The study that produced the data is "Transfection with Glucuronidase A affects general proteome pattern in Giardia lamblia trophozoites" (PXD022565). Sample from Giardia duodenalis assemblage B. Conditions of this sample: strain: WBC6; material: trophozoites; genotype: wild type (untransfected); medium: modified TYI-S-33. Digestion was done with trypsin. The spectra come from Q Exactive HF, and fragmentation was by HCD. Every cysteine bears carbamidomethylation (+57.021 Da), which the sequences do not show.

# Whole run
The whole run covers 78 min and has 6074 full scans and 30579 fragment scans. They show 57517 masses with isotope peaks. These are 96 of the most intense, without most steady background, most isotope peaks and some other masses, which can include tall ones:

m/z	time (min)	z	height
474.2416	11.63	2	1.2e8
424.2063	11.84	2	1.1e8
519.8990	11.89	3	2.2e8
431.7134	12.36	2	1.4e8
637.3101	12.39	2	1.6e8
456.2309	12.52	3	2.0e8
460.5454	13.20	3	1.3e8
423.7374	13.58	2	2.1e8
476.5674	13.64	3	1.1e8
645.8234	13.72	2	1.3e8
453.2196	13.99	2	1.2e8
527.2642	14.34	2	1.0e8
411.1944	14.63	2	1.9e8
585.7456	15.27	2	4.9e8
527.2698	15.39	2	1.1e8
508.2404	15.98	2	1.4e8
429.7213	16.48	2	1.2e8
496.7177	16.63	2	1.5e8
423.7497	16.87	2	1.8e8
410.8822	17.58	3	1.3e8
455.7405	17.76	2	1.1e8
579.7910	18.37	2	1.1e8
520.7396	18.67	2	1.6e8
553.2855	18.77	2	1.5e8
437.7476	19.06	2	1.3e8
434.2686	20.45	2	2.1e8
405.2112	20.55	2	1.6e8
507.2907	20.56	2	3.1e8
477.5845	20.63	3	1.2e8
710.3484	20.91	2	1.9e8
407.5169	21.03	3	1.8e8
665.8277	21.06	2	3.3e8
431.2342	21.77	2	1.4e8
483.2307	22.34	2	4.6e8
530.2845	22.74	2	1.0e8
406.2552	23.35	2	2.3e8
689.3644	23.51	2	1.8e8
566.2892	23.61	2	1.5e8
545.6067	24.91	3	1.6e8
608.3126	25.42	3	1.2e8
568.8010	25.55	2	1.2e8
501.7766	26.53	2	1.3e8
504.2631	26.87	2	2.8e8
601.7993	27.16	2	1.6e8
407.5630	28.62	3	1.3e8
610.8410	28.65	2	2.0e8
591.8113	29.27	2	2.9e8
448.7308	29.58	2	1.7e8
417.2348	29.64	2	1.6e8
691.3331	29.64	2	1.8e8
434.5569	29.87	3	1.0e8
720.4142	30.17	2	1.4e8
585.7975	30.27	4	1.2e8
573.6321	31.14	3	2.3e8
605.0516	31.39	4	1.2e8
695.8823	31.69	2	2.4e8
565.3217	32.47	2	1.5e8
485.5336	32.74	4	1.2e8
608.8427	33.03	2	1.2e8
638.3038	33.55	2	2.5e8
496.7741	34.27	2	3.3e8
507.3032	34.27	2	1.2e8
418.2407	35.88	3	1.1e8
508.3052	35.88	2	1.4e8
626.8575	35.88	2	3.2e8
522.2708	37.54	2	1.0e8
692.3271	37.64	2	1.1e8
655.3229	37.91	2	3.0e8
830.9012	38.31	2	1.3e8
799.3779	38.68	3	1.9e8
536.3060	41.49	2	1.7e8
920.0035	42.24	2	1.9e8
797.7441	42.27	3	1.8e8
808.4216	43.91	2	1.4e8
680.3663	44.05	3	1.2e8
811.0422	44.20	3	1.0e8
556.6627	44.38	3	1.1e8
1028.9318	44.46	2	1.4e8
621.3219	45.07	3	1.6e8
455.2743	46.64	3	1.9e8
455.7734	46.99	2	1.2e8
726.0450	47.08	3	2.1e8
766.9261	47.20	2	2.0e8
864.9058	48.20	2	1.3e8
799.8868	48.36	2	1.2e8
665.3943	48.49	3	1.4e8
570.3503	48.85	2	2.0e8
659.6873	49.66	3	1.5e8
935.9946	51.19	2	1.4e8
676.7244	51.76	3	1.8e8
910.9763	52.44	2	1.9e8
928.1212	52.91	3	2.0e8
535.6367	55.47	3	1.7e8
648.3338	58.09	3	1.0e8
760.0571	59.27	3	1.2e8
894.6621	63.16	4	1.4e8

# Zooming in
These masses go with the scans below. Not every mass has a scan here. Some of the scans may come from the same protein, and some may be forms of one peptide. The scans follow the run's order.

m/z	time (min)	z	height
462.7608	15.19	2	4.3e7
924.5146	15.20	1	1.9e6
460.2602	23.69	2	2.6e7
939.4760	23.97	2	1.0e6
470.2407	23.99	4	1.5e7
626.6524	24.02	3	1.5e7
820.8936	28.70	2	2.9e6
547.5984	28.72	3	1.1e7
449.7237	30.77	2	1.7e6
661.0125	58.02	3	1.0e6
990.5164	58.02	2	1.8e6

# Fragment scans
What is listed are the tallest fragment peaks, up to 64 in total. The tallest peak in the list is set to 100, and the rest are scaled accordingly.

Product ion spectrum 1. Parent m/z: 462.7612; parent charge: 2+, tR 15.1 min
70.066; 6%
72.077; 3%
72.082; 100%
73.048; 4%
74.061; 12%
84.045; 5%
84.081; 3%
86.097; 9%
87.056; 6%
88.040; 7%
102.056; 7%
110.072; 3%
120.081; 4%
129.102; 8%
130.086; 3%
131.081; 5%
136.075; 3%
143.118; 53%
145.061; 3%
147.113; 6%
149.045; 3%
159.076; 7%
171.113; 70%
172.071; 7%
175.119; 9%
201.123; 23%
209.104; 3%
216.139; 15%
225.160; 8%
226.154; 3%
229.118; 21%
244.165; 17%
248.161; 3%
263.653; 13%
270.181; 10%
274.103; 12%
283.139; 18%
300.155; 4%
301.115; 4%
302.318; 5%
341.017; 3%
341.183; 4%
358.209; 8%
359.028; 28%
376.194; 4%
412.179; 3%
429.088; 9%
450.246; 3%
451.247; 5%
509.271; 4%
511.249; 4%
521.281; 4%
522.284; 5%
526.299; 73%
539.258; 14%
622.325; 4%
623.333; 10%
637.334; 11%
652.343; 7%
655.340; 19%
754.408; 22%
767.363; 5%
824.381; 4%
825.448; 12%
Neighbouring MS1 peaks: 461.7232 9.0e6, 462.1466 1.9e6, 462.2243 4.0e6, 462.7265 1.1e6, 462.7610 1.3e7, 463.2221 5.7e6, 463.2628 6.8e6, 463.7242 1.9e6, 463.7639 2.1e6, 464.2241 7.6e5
Putative peptide: VAVEPANPK (almost certain)
Protein: Protein Translation Elongation factor 2 (EF-2) (QR46_1356, A0A132NX19)
Peak annotations: 70.066 imm. P | 72.082 imm. V | 84.045 imm. E-H2O | 84.081 imm. K-NH3 | 87.056 imm. N | 102.056 imm. E | 129.102 y1-H2O | 130.086 y1-NH3 | 143.118 a2 | 147.113 y1 | 171.113 b2 | 201.123 internal-VE-CO | 226.154 y2-H2O | 229.118 internal-VE | 244.165 y2 | 263.653 y5^2 | 270.181 b3 | 283.139 internal-PAN | 300.155 internal-AVE | 341.183 y3-NH3 | 358.209 y3 | 412.179 internal-EPAN | 509.271 y5-NH3 | 526.299 y5 | 637.334 y6-H2O | 655.340 y6 | 754.408 y7 | 825.448 y8

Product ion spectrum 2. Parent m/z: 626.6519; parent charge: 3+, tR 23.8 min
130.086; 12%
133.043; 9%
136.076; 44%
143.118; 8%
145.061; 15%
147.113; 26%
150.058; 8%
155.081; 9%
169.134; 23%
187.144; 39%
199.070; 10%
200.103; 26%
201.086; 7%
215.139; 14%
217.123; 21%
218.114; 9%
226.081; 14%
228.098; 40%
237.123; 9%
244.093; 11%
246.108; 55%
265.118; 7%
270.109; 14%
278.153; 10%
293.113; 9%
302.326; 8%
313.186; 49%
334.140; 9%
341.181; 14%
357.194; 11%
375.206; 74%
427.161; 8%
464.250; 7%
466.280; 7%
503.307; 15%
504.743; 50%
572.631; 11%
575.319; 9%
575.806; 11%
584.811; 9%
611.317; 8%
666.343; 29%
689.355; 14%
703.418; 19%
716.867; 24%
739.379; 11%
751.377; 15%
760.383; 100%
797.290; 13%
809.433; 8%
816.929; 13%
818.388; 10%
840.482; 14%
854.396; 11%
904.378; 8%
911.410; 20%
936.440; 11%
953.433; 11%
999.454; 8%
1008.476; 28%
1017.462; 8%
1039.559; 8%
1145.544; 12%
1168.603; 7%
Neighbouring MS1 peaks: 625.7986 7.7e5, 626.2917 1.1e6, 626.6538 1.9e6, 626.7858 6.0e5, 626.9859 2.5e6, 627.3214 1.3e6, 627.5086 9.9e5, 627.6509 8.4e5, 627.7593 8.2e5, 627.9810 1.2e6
Putative peptide: SGTISTYEQAHSIKPMK (almost certain)
Protein: Protein Translation Elongation factor 2 (EF-2) (QR46_1356, A0A132NX19)
Peak annotations: 130.086 y1-NH3 | 136.076 imm. Y | 145.061 b2 | 147.113 y1 | 187.144 internal-TI-CO | 200.103 internal-QA | 215.139 internal-TI | 218.114 a3 | 228.098 b3-H2O | 237.123 internal-TY-CO | 246.108 b3 | 265.118 internal-TY | 278.153 y2 | 293.113 internal-YE | 341.181 b4-H2O | 357.194 y3-H2O | 375.206 y3 | 466.280 internal-HSIK | 575.806 y10-H2O^2 | 584.811 y10^2 | 666.343 y11^2 | 703.418 y6 | 716.867 y12^2 | 751.377 y13-H2O^2 | 760.383 y13^2 | 816.929 y14^2 | 840.482 y7

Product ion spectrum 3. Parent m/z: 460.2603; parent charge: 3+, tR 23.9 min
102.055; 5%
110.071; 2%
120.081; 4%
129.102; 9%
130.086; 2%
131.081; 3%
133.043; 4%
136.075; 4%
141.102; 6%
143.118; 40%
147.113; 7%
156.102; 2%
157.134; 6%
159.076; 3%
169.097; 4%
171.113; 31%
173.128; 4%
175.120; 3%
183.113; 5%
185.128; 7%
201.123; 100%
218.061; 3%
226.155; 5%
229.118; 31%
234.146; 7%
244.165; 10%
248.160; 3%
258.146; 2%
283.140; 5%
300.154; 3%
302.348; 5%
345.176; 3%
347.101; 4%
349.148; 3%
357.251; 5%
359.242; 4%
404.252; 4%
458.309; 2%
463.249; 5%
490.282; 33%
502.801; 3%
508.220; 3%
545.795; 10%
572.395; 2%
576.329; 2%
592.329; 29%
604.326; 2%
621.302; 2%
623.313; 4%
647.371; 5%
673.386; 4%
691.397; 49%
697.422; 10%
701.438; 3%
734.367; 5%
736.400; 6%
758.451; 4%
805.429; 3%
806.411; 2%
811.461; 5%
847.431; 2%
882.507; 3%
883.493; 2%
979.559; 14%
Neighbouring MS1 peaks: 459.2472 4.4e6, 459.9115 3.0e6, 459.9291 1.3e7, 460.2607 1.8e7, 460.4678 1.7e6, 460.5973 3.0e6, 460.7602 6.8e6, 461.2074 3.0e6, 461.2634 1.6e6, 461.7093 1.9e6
Putative peptide: VAVEPANPKDLPK isolated at M+1 (highly likely)
Protein: Protein Translation Elongation factor 2 (EF-2) (QR46_1356, A0A132NX19)
Peak annotations: 102.055 imm. E | 129.102 y1-H2O | 130.086 y1-NH3 | 143.118 a2 | 147.113 y1 | 171.113 b2 | 226.155 y2-H2O | 244.165 y2 | 283.140 internal-PAN | 300.154 internal-AVE | 357.251 y3 | 490.282 y9^2 | 545.795 y10-H2O^2 | 623.313 internal-PANPKD | 697.422 y6 | 811.461 y7 | 882.507 y8 | 979.559 y9

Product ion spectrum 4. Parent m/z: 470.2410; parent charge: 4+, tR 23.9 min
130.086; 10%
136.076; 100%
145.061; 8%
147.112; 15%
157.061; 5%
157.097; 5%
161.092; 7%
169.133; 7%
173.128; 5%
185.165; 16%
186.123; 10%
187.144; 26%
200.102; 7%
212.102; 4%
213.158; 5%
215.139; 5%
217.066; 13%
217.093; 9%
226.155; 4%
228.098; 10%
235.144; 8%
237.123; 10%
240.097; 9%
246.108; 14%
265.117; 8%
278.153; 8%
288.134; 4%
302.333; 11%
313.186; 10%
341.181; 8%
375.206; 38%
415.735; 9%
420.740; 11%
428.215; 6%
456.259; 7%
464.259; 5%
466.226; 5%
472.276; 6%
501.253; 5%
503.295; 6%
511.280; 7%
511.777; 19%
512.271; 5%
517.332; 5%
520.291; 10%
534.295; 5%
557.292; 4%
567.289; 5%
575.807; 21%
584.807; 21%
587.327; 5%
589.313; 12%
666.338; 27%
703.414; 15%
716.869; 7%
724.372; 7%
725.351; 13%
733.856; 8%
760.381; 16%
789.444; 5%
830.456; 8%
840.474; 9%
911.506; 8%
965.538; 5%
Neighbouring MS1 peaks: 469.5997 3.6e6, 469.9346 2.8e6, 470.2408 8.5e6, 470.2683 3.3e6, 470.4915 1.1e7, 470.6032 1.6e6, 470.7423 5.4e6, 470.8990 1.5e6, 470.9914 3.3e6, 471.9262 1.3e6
The same neutral mass as scan 2, at another charge and at about the same time. The peaks in common include scan 2's y2, y3, y6, y7, y10^2, y11^2, y12^2 and y13^2.
Putative peptide: SGTISTYEQAHSIKPMK (almost certain)
Protein: Protein Translation Elongation factor 2 (EF-2) (QR46_1356, A0A132NX19)
Peak annotations: 130.086 y1-NH3 | 136.076 imm. Y | 145.061 b2 | 147.112 y1 | 187.144 internal-TI-CO | 200.102 internal-QA | 215.139 internal-TI | 226.155 internal-KP | 228.098 b3-H2O | 235.144 y6^3 | 237.123 internal-TY-CO | 246.108 b3 | 265.117 internal-TY | 278.153 y2 | 341.181 b4-H2O | 375.206 y3 | 420.740 y7^2 | 428.215 b5-H2O | 456.259 y8^2 | 503.295 y4 | 511.280 y9-H2O^2 | 511.777 y9-NH3^2 | 520.291 y9^2 | 575.807 y10-H2O^2 | 584.807 y10^2 | 666.338 y11^2 | 703.414 y6 | 716.869 y12^2 | 760.381 y13^2 | 840.474 y7 | 911.506 y8

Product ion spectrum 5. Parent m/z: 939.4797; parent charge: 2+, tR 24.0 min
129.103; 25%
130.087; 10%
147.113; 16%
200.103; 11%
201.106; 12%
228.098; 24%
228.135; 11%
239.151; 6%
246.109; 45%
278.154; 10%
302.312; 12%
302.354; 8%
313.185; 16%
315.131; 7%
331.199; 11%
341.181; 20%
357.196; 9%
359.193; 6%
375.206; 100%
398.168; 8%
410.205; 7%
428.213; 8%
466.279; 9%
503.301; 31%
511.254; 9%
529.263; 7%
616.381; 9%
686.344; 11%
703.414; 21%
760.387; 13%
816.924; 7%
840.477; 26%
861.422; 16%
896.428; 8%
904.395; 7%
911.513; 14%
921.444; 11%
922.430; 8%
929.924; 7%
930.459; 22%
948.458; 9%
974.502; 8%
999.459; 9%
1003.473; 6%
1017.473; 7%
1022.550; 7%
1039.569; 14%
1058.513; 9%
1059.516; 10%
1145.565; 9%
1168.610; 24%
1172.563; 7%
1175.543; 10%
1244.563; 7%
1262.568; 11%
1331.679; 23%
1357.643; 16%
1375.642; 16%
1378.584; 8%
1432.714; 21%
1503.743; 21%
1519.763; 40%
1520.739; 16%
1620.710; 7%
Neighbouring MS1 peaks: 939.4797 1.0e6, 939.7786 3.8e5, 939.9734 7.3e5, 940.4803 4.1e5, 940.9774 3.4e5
Same neutral mass as scan 4, in a different charge state and at about the same time. Shared peaks include scan 4's y1, y2, y3, y4, y6, y7, y8 and y13^2.
Putative peptide: SGTISTYEQAHSIKPMK (almost certain)
Protein: Protein Translation Elongation factor 2 (EF-2) (QR46_1356, A0A132NX19)
Peak annotations: 129.103 y1-H2O | 130.087 y1-NH3 | 147.113 y1 | 200.103 internal-QA | 228.098 b3-H2O | 246.109 b3 | 278.154 y2 | 331.199 a4 | 341.181 b4-H2O | 357.196 y3-H2O | 359.193 b4 | 375.206 y3 | 428.213 b5-H2O | 466.279 internal-HSIK | 503.301 y4 | 529.263 b6-H2O | 616.381 y5 | 703.414 y6 | 760.387 y13^2 | 816.924 y14^2 | 840.477 y7 | 911.513 y8 | 930.459 precursor-H2O^2 | 1022.550 y9-NH3 | 1039.569 y9 | 1168.610 y10 | 1175.543 b11 | 1244.563 b12-H2O | 1262.568 b12 | 1331.679 y11 | 1357.643 b13-H2O | 1375.642 b13 | 1432.714 y12 | 1503.743 b14 | 1519.763 y13

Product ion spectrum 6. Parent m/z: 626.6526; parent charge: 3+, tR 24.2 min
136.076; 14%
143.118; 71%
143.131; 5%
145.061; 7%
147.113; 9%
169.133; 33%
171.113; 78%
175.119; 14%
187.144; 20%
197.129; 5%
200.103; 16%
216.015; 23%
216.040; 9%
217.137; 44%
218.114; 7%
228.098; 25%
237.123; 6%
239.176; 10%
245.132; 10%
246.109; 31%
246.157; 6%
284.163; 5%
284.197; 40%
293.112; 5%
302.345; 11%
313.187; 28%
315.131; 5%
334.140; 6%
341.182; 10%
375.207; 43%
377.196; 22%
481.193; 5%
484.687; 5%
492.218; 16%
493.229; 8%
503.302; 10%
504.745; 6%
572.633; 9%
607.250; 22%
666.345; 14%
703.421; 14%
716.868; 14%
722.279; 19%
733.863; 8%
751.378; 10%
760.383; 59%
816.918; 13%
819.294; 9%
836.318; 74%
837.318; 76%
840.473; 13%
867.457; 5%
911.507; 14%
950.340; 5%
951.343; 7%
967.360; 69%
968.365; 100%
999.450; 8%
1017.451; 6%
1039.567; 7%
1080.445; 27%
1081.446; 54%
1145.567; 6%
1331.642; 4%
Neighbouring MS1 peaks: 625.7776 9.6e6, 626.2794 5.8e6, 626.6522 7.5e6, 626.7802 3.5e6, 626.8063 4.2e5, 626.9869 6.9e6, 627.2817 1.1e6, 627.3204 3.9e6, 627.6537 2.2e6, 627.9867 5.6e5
Same neutral mass as scan 4, in a different charge state and at about the same time. The peaks in common include that scan's y3, y4, y6, y7, y8, y11^2, y12^2 and y13^2.
Putative peptide: SGTISTYEQAHSIKPMK (almost certain)
Protein: Protein Translation Elongation factor 2 (EF-2) (QR46_1356, A0A132NX19)
Peak annotations: 136.076 imm. Y | 145.061 b2 | 147.113 y1 | 218.114 a3 | 228.098 b3-H2O | 246.109 b3 | 341.182 b4-H2O | 375.207 y3 | 481.193 internal-STYE | 503.302 y4 | 666.345 y11^2 | 703.421 y6 | 716.868 y12^2 | 751.378 y13-H2O^2 | 760.383 y13^2 | 816.918 y14^2 | 840.473 y7 | 867.457 y15^2 | 911.507 y8 | 1039.567 y9
Probable second peptide in the scan: AVIMNDDDMAR (2+), giving 171.113 b2 | 175.119 y1 | 246.157 y2 | 284.197 b3 | 377.196 y3 | 607.250 y5 | 722.279 y6 | 836.318 y7 | 967.360 y8 | 1080.445 y9

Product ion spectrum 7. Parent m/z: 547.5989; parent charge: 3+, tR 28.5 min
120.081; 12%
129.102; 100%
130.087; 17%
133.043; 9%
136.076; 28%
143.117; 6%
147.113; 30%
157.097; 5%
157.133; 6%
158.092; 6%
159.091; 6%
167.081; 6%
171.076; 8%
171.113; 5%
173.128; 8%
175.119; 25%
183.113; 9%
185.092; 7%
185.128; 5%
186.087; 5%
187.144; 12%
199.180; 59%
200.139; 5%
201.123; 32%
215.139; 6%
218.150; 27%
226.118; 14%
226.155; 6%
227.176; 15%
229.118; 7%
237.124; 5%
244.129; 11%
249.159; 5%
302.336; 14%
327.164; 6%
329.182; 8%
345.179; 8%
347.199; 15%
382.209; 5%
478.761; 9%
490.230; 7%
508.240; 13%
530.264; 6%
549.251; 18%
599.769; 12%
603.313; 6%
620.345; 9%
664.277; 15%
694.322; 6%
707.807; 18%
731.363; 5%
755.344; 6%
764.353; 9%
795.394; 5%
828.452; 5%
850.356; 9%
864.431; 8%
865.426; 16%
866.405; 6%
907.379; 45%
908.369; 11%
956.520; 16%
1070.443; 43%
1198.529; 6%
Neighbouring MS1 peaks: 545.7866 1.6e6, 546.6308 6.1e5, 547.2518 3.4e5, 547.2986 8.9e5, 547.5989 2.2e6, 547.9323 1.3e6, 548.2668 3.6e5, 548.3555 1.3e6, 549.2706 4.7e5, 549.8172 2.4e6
Putative peptide: ILTDKYGWDSDEAK (almost certain)
Protein: Protein Translation Elongation factor 2 (EF-2) (QR46_1356, A0A132NX19)
Peak annotations: 129.102 y1-H2O | 130.087 y1-NH3 | 136.076 imm. Y | 147.113 y1 | 159.091 imm. W | 187.144 internal-LT-CO | 199.180 a2 | 200.139 y2-H2O | 201.123 y2-NH3 | 215.139 internal-LT | 218.150 y2 | 227.176 b2 | 244.129 internal-DK | 327.164 internal-TDK-H2O | 329.182 y3-H2O | 345.179 internal-TDK | 508.240 internal-TDKY | 549.251 y5 | 599.769 y10^2 | 664.277 y6 | 707.807 y12^2 | 755.344 y13-H2O^2 | 764.353 y13^2 | 850.356 y7 | 907.379 y8 | 1070.443 y9 | 1198.529 y10

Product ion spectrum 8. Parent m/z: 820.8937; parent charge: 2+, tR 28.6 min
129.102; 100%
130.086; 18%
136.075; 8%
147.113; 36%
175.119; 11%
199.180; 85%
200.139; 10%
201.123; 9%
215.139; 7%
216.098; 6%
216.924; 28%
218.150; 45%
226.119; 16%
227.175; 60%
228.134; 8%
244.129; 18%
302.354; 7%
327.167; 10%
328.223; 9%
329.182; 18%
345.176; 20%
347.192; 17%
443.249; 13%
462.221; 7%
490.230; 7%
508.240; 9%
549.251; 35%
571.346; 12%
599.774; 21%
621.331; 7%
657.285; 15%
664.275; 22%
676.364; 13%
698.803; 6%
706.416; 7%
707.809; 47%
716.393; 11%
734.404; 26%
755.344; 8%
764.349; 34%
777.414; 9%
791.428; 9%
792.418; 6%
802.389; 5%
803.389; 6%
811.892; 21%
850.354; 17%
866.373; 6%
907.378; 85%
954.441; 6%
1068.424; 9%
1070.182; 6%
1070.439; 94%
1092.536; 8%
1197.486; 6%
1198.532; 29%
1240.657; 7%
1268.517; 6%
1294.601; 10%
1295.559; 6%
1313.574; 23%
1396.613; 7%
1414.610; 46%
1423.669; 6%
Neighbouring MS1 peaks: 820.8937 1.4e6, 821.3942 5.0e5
The same neutral mass as scan 7, at another charge and at about the same time. The peaks in common include that scan's y6, y7, y8, y9, y10, y10^2, y12^2 and y13^2.
Putative peptide: ILTDKYGWDSDEAK (almost certain)
Protein: Protein Translation Elongation factor 2 (EF-2) (QR46_1356, A0A132NX19)
Peak annotations: 129.102 y1-H2O | 130.086 y1-NH3 | 136.075 imm. Y | 147.113 y1 | 199.180 a2 | 200.139 y2-H2O | 201.123 y2-NH3 | 215.139 internal-LT | 218.150 y2 | 227.175 b2 | 244.129 internal-DK | 327.167 internal-TDK-H2O | 328.223 b3 | 329.182 y3-H2O | 345.176 internal-TDK | 347.192 y3 | 443.249 b4 | 462.221 y4 | 508.240 internal-TDKY | 549.251 y5 | 571.346 b5 | 599.774 y10^2 | 657.285 y11^2 | 664.275 y6 | 698.803 y12-H2O^2 | 706.416 a6 | 707.809 y12^2 | 716.393 b6-H2O | 734.404 b6 | 755.344 y13-H2O^2 | 764.349 y13^2 | 791.428 b7 | 811.892 precursor-H2O^2 | 850.354 y7 | 907.378 y8 | 1070.439 y9 | 1092.536 b9 | 1198.532 y10 | 1294.601 b11 | 1295.559 y11-H2O | 1313.574 y11 | 1396.613 y12-H2O | 1414.610 y12

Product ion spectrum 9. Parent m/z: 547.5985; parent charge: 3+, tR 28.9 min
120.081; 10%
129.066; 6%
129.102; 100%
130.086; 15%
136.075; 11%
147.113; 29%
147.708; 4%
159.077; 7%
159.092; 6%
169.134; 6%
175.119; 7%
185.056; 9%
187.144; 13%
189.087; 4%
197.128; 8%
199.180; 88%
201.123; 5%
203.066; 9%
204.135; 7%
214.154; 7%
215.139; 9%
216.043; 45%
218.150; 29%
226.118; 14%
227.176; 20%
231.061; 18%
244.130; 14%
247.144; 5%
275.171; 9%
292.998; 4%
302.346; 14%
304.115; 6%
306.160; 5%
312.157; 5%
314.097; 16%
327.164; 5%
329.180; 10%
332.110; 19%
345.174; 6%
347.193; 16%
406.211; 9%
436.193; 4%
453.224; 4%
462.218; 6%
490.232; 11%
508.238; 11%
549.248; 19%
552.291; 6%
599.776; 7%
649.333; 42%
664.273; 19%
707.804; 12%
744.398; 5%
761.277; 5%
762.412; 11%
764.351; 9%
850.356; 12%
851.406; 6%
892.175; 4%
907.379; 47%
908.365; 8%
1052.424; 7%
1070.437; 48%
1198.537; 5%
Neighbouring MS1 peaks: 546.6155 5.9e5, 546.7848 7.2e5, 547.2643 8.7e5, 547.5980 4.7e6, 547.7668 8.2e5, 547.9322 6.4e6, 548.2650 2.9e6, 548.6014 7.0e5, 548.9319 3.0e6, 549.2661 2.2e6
Same neutral mass as scan 8, at another charge and at about the same time. The peaks in common include scan 8's y6, y7, y8, y9, y10, y10^2, y12^2 and y13^2.
Putative peptide: ILTDKYGWDSDEAK (almost certain)
Protein: Protein Translation Elongation factor 2 (EF-2) (QR46_1356, A0A132NX19)
Peak annotations: 129.102 y1-H2O | 130.086 y1-NH3 | 136.075 imm. Y | 147.113 y1 | 159.092 imm. W | 185.056 internal-DS-H2O | 187.144 internal-LT-CO | 197.128 internal-LT-H2O | 199.180 a2 | 201.123 y2-NH3 | 203.066 internal-DS | 215.139 internal-LT | 218.150 y2 | 227.176 b2 | 244.130 internal-DK | 314.097 internal-SDE-H2O | 327.164 internal-TDK-H2O | 329.180 y3-H2O | 332.110 internal-SDE | 345.174 internal-TDK | 347.193 y3 | 462.218 y4 | 508.238 internal-TDKY | 549.248 y5 | 599.776 y10^2 | 664.273 y6 | 707.804 y12^2 | 764.351 y13^2 | 850.356 y7 | 907.379 y8 | 1052.424 y9-H2O | 1070.437 y9 | 1198.537 y10

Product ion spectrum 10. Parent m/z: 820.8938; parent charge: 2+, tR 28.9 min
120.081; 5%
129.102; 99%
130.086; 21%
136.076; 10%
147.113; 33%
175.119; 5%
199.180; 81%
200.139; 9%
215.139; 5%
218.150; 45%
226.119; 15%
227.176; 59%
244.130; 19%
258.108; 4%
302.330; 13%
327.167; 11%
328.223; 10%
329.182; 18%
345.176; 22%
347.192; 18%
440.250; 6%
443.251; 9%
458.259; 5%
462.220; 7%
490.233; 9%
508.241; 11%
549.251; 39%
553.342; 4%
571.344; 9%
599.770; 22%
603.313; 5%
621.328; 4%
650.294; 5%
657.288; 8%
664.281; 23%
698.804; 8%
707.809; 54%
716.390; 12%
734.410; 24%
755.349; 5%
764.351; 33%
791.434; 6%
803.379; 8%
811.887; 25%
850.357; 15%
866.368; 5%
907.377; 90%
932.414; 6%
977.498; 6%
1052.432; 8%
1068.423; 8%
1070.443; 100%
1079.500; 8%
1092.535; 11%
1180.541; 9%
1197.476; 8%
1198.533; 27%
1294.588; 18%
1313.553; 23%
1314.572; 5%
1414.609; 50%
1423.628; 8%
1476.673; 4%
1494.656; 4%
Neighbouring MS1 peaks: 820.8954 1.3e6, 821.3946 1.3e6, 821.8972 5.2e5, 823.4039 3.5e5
The same precursor as scan 8 and at about the same time. The peaks in common include that scan's y9, y10, y10^2, y11, y11^2, y12, y12^2 and y13^2.
Putative peptide: ILTDKYGWDSDEAK (almost certain)
Protein: Protein Translation Elongation factor 2 (EF-2) (QR46_1356, A0A132NX19)
Peak annotations: 129.102 y1-H2O | 130.086 y1-NH3 | 136.076 imm. Y | 147.113 y1 | 199.180 a2 | 200.139 y2-H2O | 215.139 internal-LT | 218.150 y2 | 227.176 b2 | 244.130 internal-DK | 327.167 internal-TDK-H2O | 328.223 b3 | 329.182 y3-H2O | 345.176 internal-TDK | 347.192 y3 | 443.251 b4 | 458.259 internal-LTDK | 462.220 y4 | 508.241 internal-TDKY | 549.251 y5 | 571.344 b5 | 599.770 y10^2 | 657.288 y11^2 | 664.281 y6 | 698.804 y12-H2O^2 | 707.809 y12^2 | 716.390 b6-H2O | 734.410 b6 | 755.349 y13-H2O^2 | 764.351 y13^2 | 791.434 b7 | 811.887 precursor-H2O^2 | 850.357 y7 | 907.377 y8 | 977.498 b8 | 1052.432 y9-H2O | 1070.443 y9 | 1092.535 b9 | 1198.533 y10 | 1294.588 b11 | 1313.553 y11 | 1414.609 y12 | 1423.628 b12 | 1476.673 b13-H2O

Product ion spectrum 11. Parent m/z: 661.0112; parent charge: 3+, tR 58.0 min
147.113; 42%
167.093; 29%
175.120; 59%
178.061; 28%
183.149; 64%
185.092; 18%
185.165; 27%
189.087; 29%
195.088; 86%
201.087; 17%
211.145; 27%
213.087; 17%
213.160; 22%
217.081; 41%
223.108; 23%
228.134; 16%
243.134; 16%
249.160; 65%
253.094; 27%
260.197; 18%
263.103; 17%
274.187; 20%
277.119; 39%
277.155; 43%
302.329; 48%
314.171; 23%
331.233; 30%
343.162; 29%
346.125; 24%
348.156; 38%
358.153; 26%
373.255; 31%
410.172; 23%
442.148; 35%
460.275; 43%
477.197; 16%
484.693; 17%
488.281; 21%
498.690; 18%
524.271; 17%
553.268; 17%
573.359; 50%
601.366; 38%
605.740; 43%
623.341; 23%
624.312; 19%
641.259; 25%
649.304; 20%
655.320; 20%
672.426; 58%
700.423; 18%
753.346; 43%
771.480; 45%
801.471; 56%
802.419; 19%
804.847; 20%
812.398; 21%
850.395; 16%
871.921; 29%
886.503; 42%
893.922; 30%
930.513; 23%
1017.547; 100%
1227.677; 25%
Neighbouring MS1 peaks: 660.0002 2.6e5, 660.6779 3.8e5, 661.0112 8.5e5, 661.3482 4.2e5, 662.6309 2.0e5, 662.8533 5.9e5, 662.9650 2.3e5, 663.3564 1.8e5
Putative peptide: LYFEAEPISEEVIEAIK isolated at M+1 (almost certain)
Protein: Protein Translation Elongation factor 2 (EF-2) (QR46_1356, A0A132NX19)
Peak annotations: 147.113 y1 | 249.160 a2 | 260.197 y2 | 277.155 b2 | 314.171 internal-IEA | 331.233 y3 | 346.125 internal-SEE | 348.156 internal-FEA | 460.275 y4 | 477.197 internal-FEAE | 553.268 b4 | 573.359 y5 | 624.312 b5 | 672.426 y6 | 753.346 b6 | 801.471 y7 | 850.395 b7 | 930.513 y8 | 1017.547 y9 | 1227.677 y11

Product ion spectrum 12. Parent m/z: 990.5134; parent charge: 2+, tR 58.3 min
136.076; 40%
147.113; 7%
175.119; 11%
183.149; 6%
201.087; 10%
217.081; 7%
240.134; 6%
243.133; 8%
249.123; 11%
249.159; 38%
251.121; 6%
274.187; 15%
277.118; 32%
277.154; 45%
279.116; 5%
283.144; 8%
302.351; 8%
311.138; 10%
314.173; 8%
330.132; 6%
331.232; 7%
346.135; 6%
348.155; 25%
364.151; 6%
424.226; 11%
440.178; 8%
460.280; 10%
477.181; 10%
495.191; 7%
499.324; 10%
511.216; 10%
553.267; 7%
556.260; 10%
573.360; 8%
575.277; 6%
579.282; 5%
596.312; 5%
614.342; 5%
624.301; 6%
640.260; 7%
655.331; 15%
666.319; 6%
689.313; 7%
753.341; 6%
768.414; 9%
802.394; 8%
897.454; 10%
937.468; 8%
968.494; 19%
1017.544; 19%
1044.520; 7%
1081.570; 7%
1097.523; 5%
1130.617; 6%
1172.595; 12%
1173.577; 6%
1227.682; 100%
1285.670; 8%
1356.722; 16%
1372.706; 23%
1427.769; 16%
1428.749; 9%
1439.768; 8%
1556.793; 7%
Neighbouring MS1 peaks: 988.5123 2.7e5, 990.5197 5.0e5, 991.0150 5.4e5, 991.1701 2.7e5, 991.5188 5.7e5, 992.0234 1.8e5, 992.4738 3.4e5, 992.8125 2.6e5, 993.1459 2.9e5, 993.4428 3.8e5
Putative peptide: LYFEAEPISEEVIEAIK (almost certain)
Protein: Protein Translation Elongation factor 2 (EF-2) (QR46_1356, A0A132NX19)
Peak annotations: 136.076 imm. Y | 147.113 y1 | 201.087 internal-EA | 217.081 internal-SE | 243.133 internal-IE | 249.123 internal-FE-CO | 249.159 a2 | 277.118 internal-FE | 277.154 b2 | 283.144 internal-YF-CO | 311.138 internal-YF | 314.173 internal-IEA | 331.232 y3 | 348.155 internal-FEA | 424.226 b3 | 440.178 internal-YFE | 460.280 y4 | 511.216 internal-YFEA | 553.267 b4 | 556.260 internal-PISEE | 573.360 y5 | 614.342 y11^2 | 624.301 b5 | 655.331 internal-PISEEV | 753.341 b6 | 1017.544 y9 | 1130.617 y10 | 1227.682 y11 | 1356.722 y12 | 1427.769 y13 | 1556.793 y14

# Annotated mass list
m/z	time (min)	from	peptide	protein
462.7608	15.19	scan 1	VAVEPANPK	Protein Translation Elongation factor 2 (EF-2) (A0A132NX19)
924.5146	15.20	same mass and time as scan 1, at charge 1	VAVEPANPK	Protein Translation Elongation factor 2 (EF-2) (A0A132NX19)
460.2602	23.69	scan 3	VAVEPANPKDLPK isolated at M+1	Protein Translation Elongation factor 2 (EF-2) (A0A132NX19)
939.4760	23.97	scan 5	SGTISTYEQAHSIKPMK	Protein Translation Elongation factor 2 (EF-2) (A0A132NX19)
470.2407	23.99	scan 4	SGTISTYEQAHSIKPMK	Protein Translation Elongation factor 2 (EF-2) (A0A132NX19)
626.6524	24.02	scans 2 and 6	SGTISTYEQAHSIKPMK	Protein Translation Elongation factor 2 (EF-2) (A0A132NX19)
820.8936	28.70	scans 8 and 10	ILTDKYGWDSDEAK	Protein Translation Elongation factor 2 (EF-2) (A0A132NX19)
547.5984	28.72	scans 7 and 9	ILTDKYGWDSDEAK	Protein Translation Elongation factor 2 (EF-2) (A0A132NX19)
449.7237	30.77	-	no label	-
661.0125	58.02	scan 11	LYFEAEPISEEVIEAIK isolated at M+1	Protein Translation Elongation factor 2 (EF-2) (A0A132NX19)
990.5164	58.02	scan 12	LYFEAEPISEEVIEAIK	Protein Translation Elongation factor 2 (EF-2) (A0A132NX19)

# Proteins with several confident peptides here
- Scans 1, 2, 3, 4, 5, 6, 7, 8, 9, 10, 11 and 12: 5 peptides of Protein Translation Elongation factor 2 (EF-2) (QR46_1356, A0A132NX19). These scans cover residues 516-532, 541-553, 638-654 and 670-683 of its 898 residues.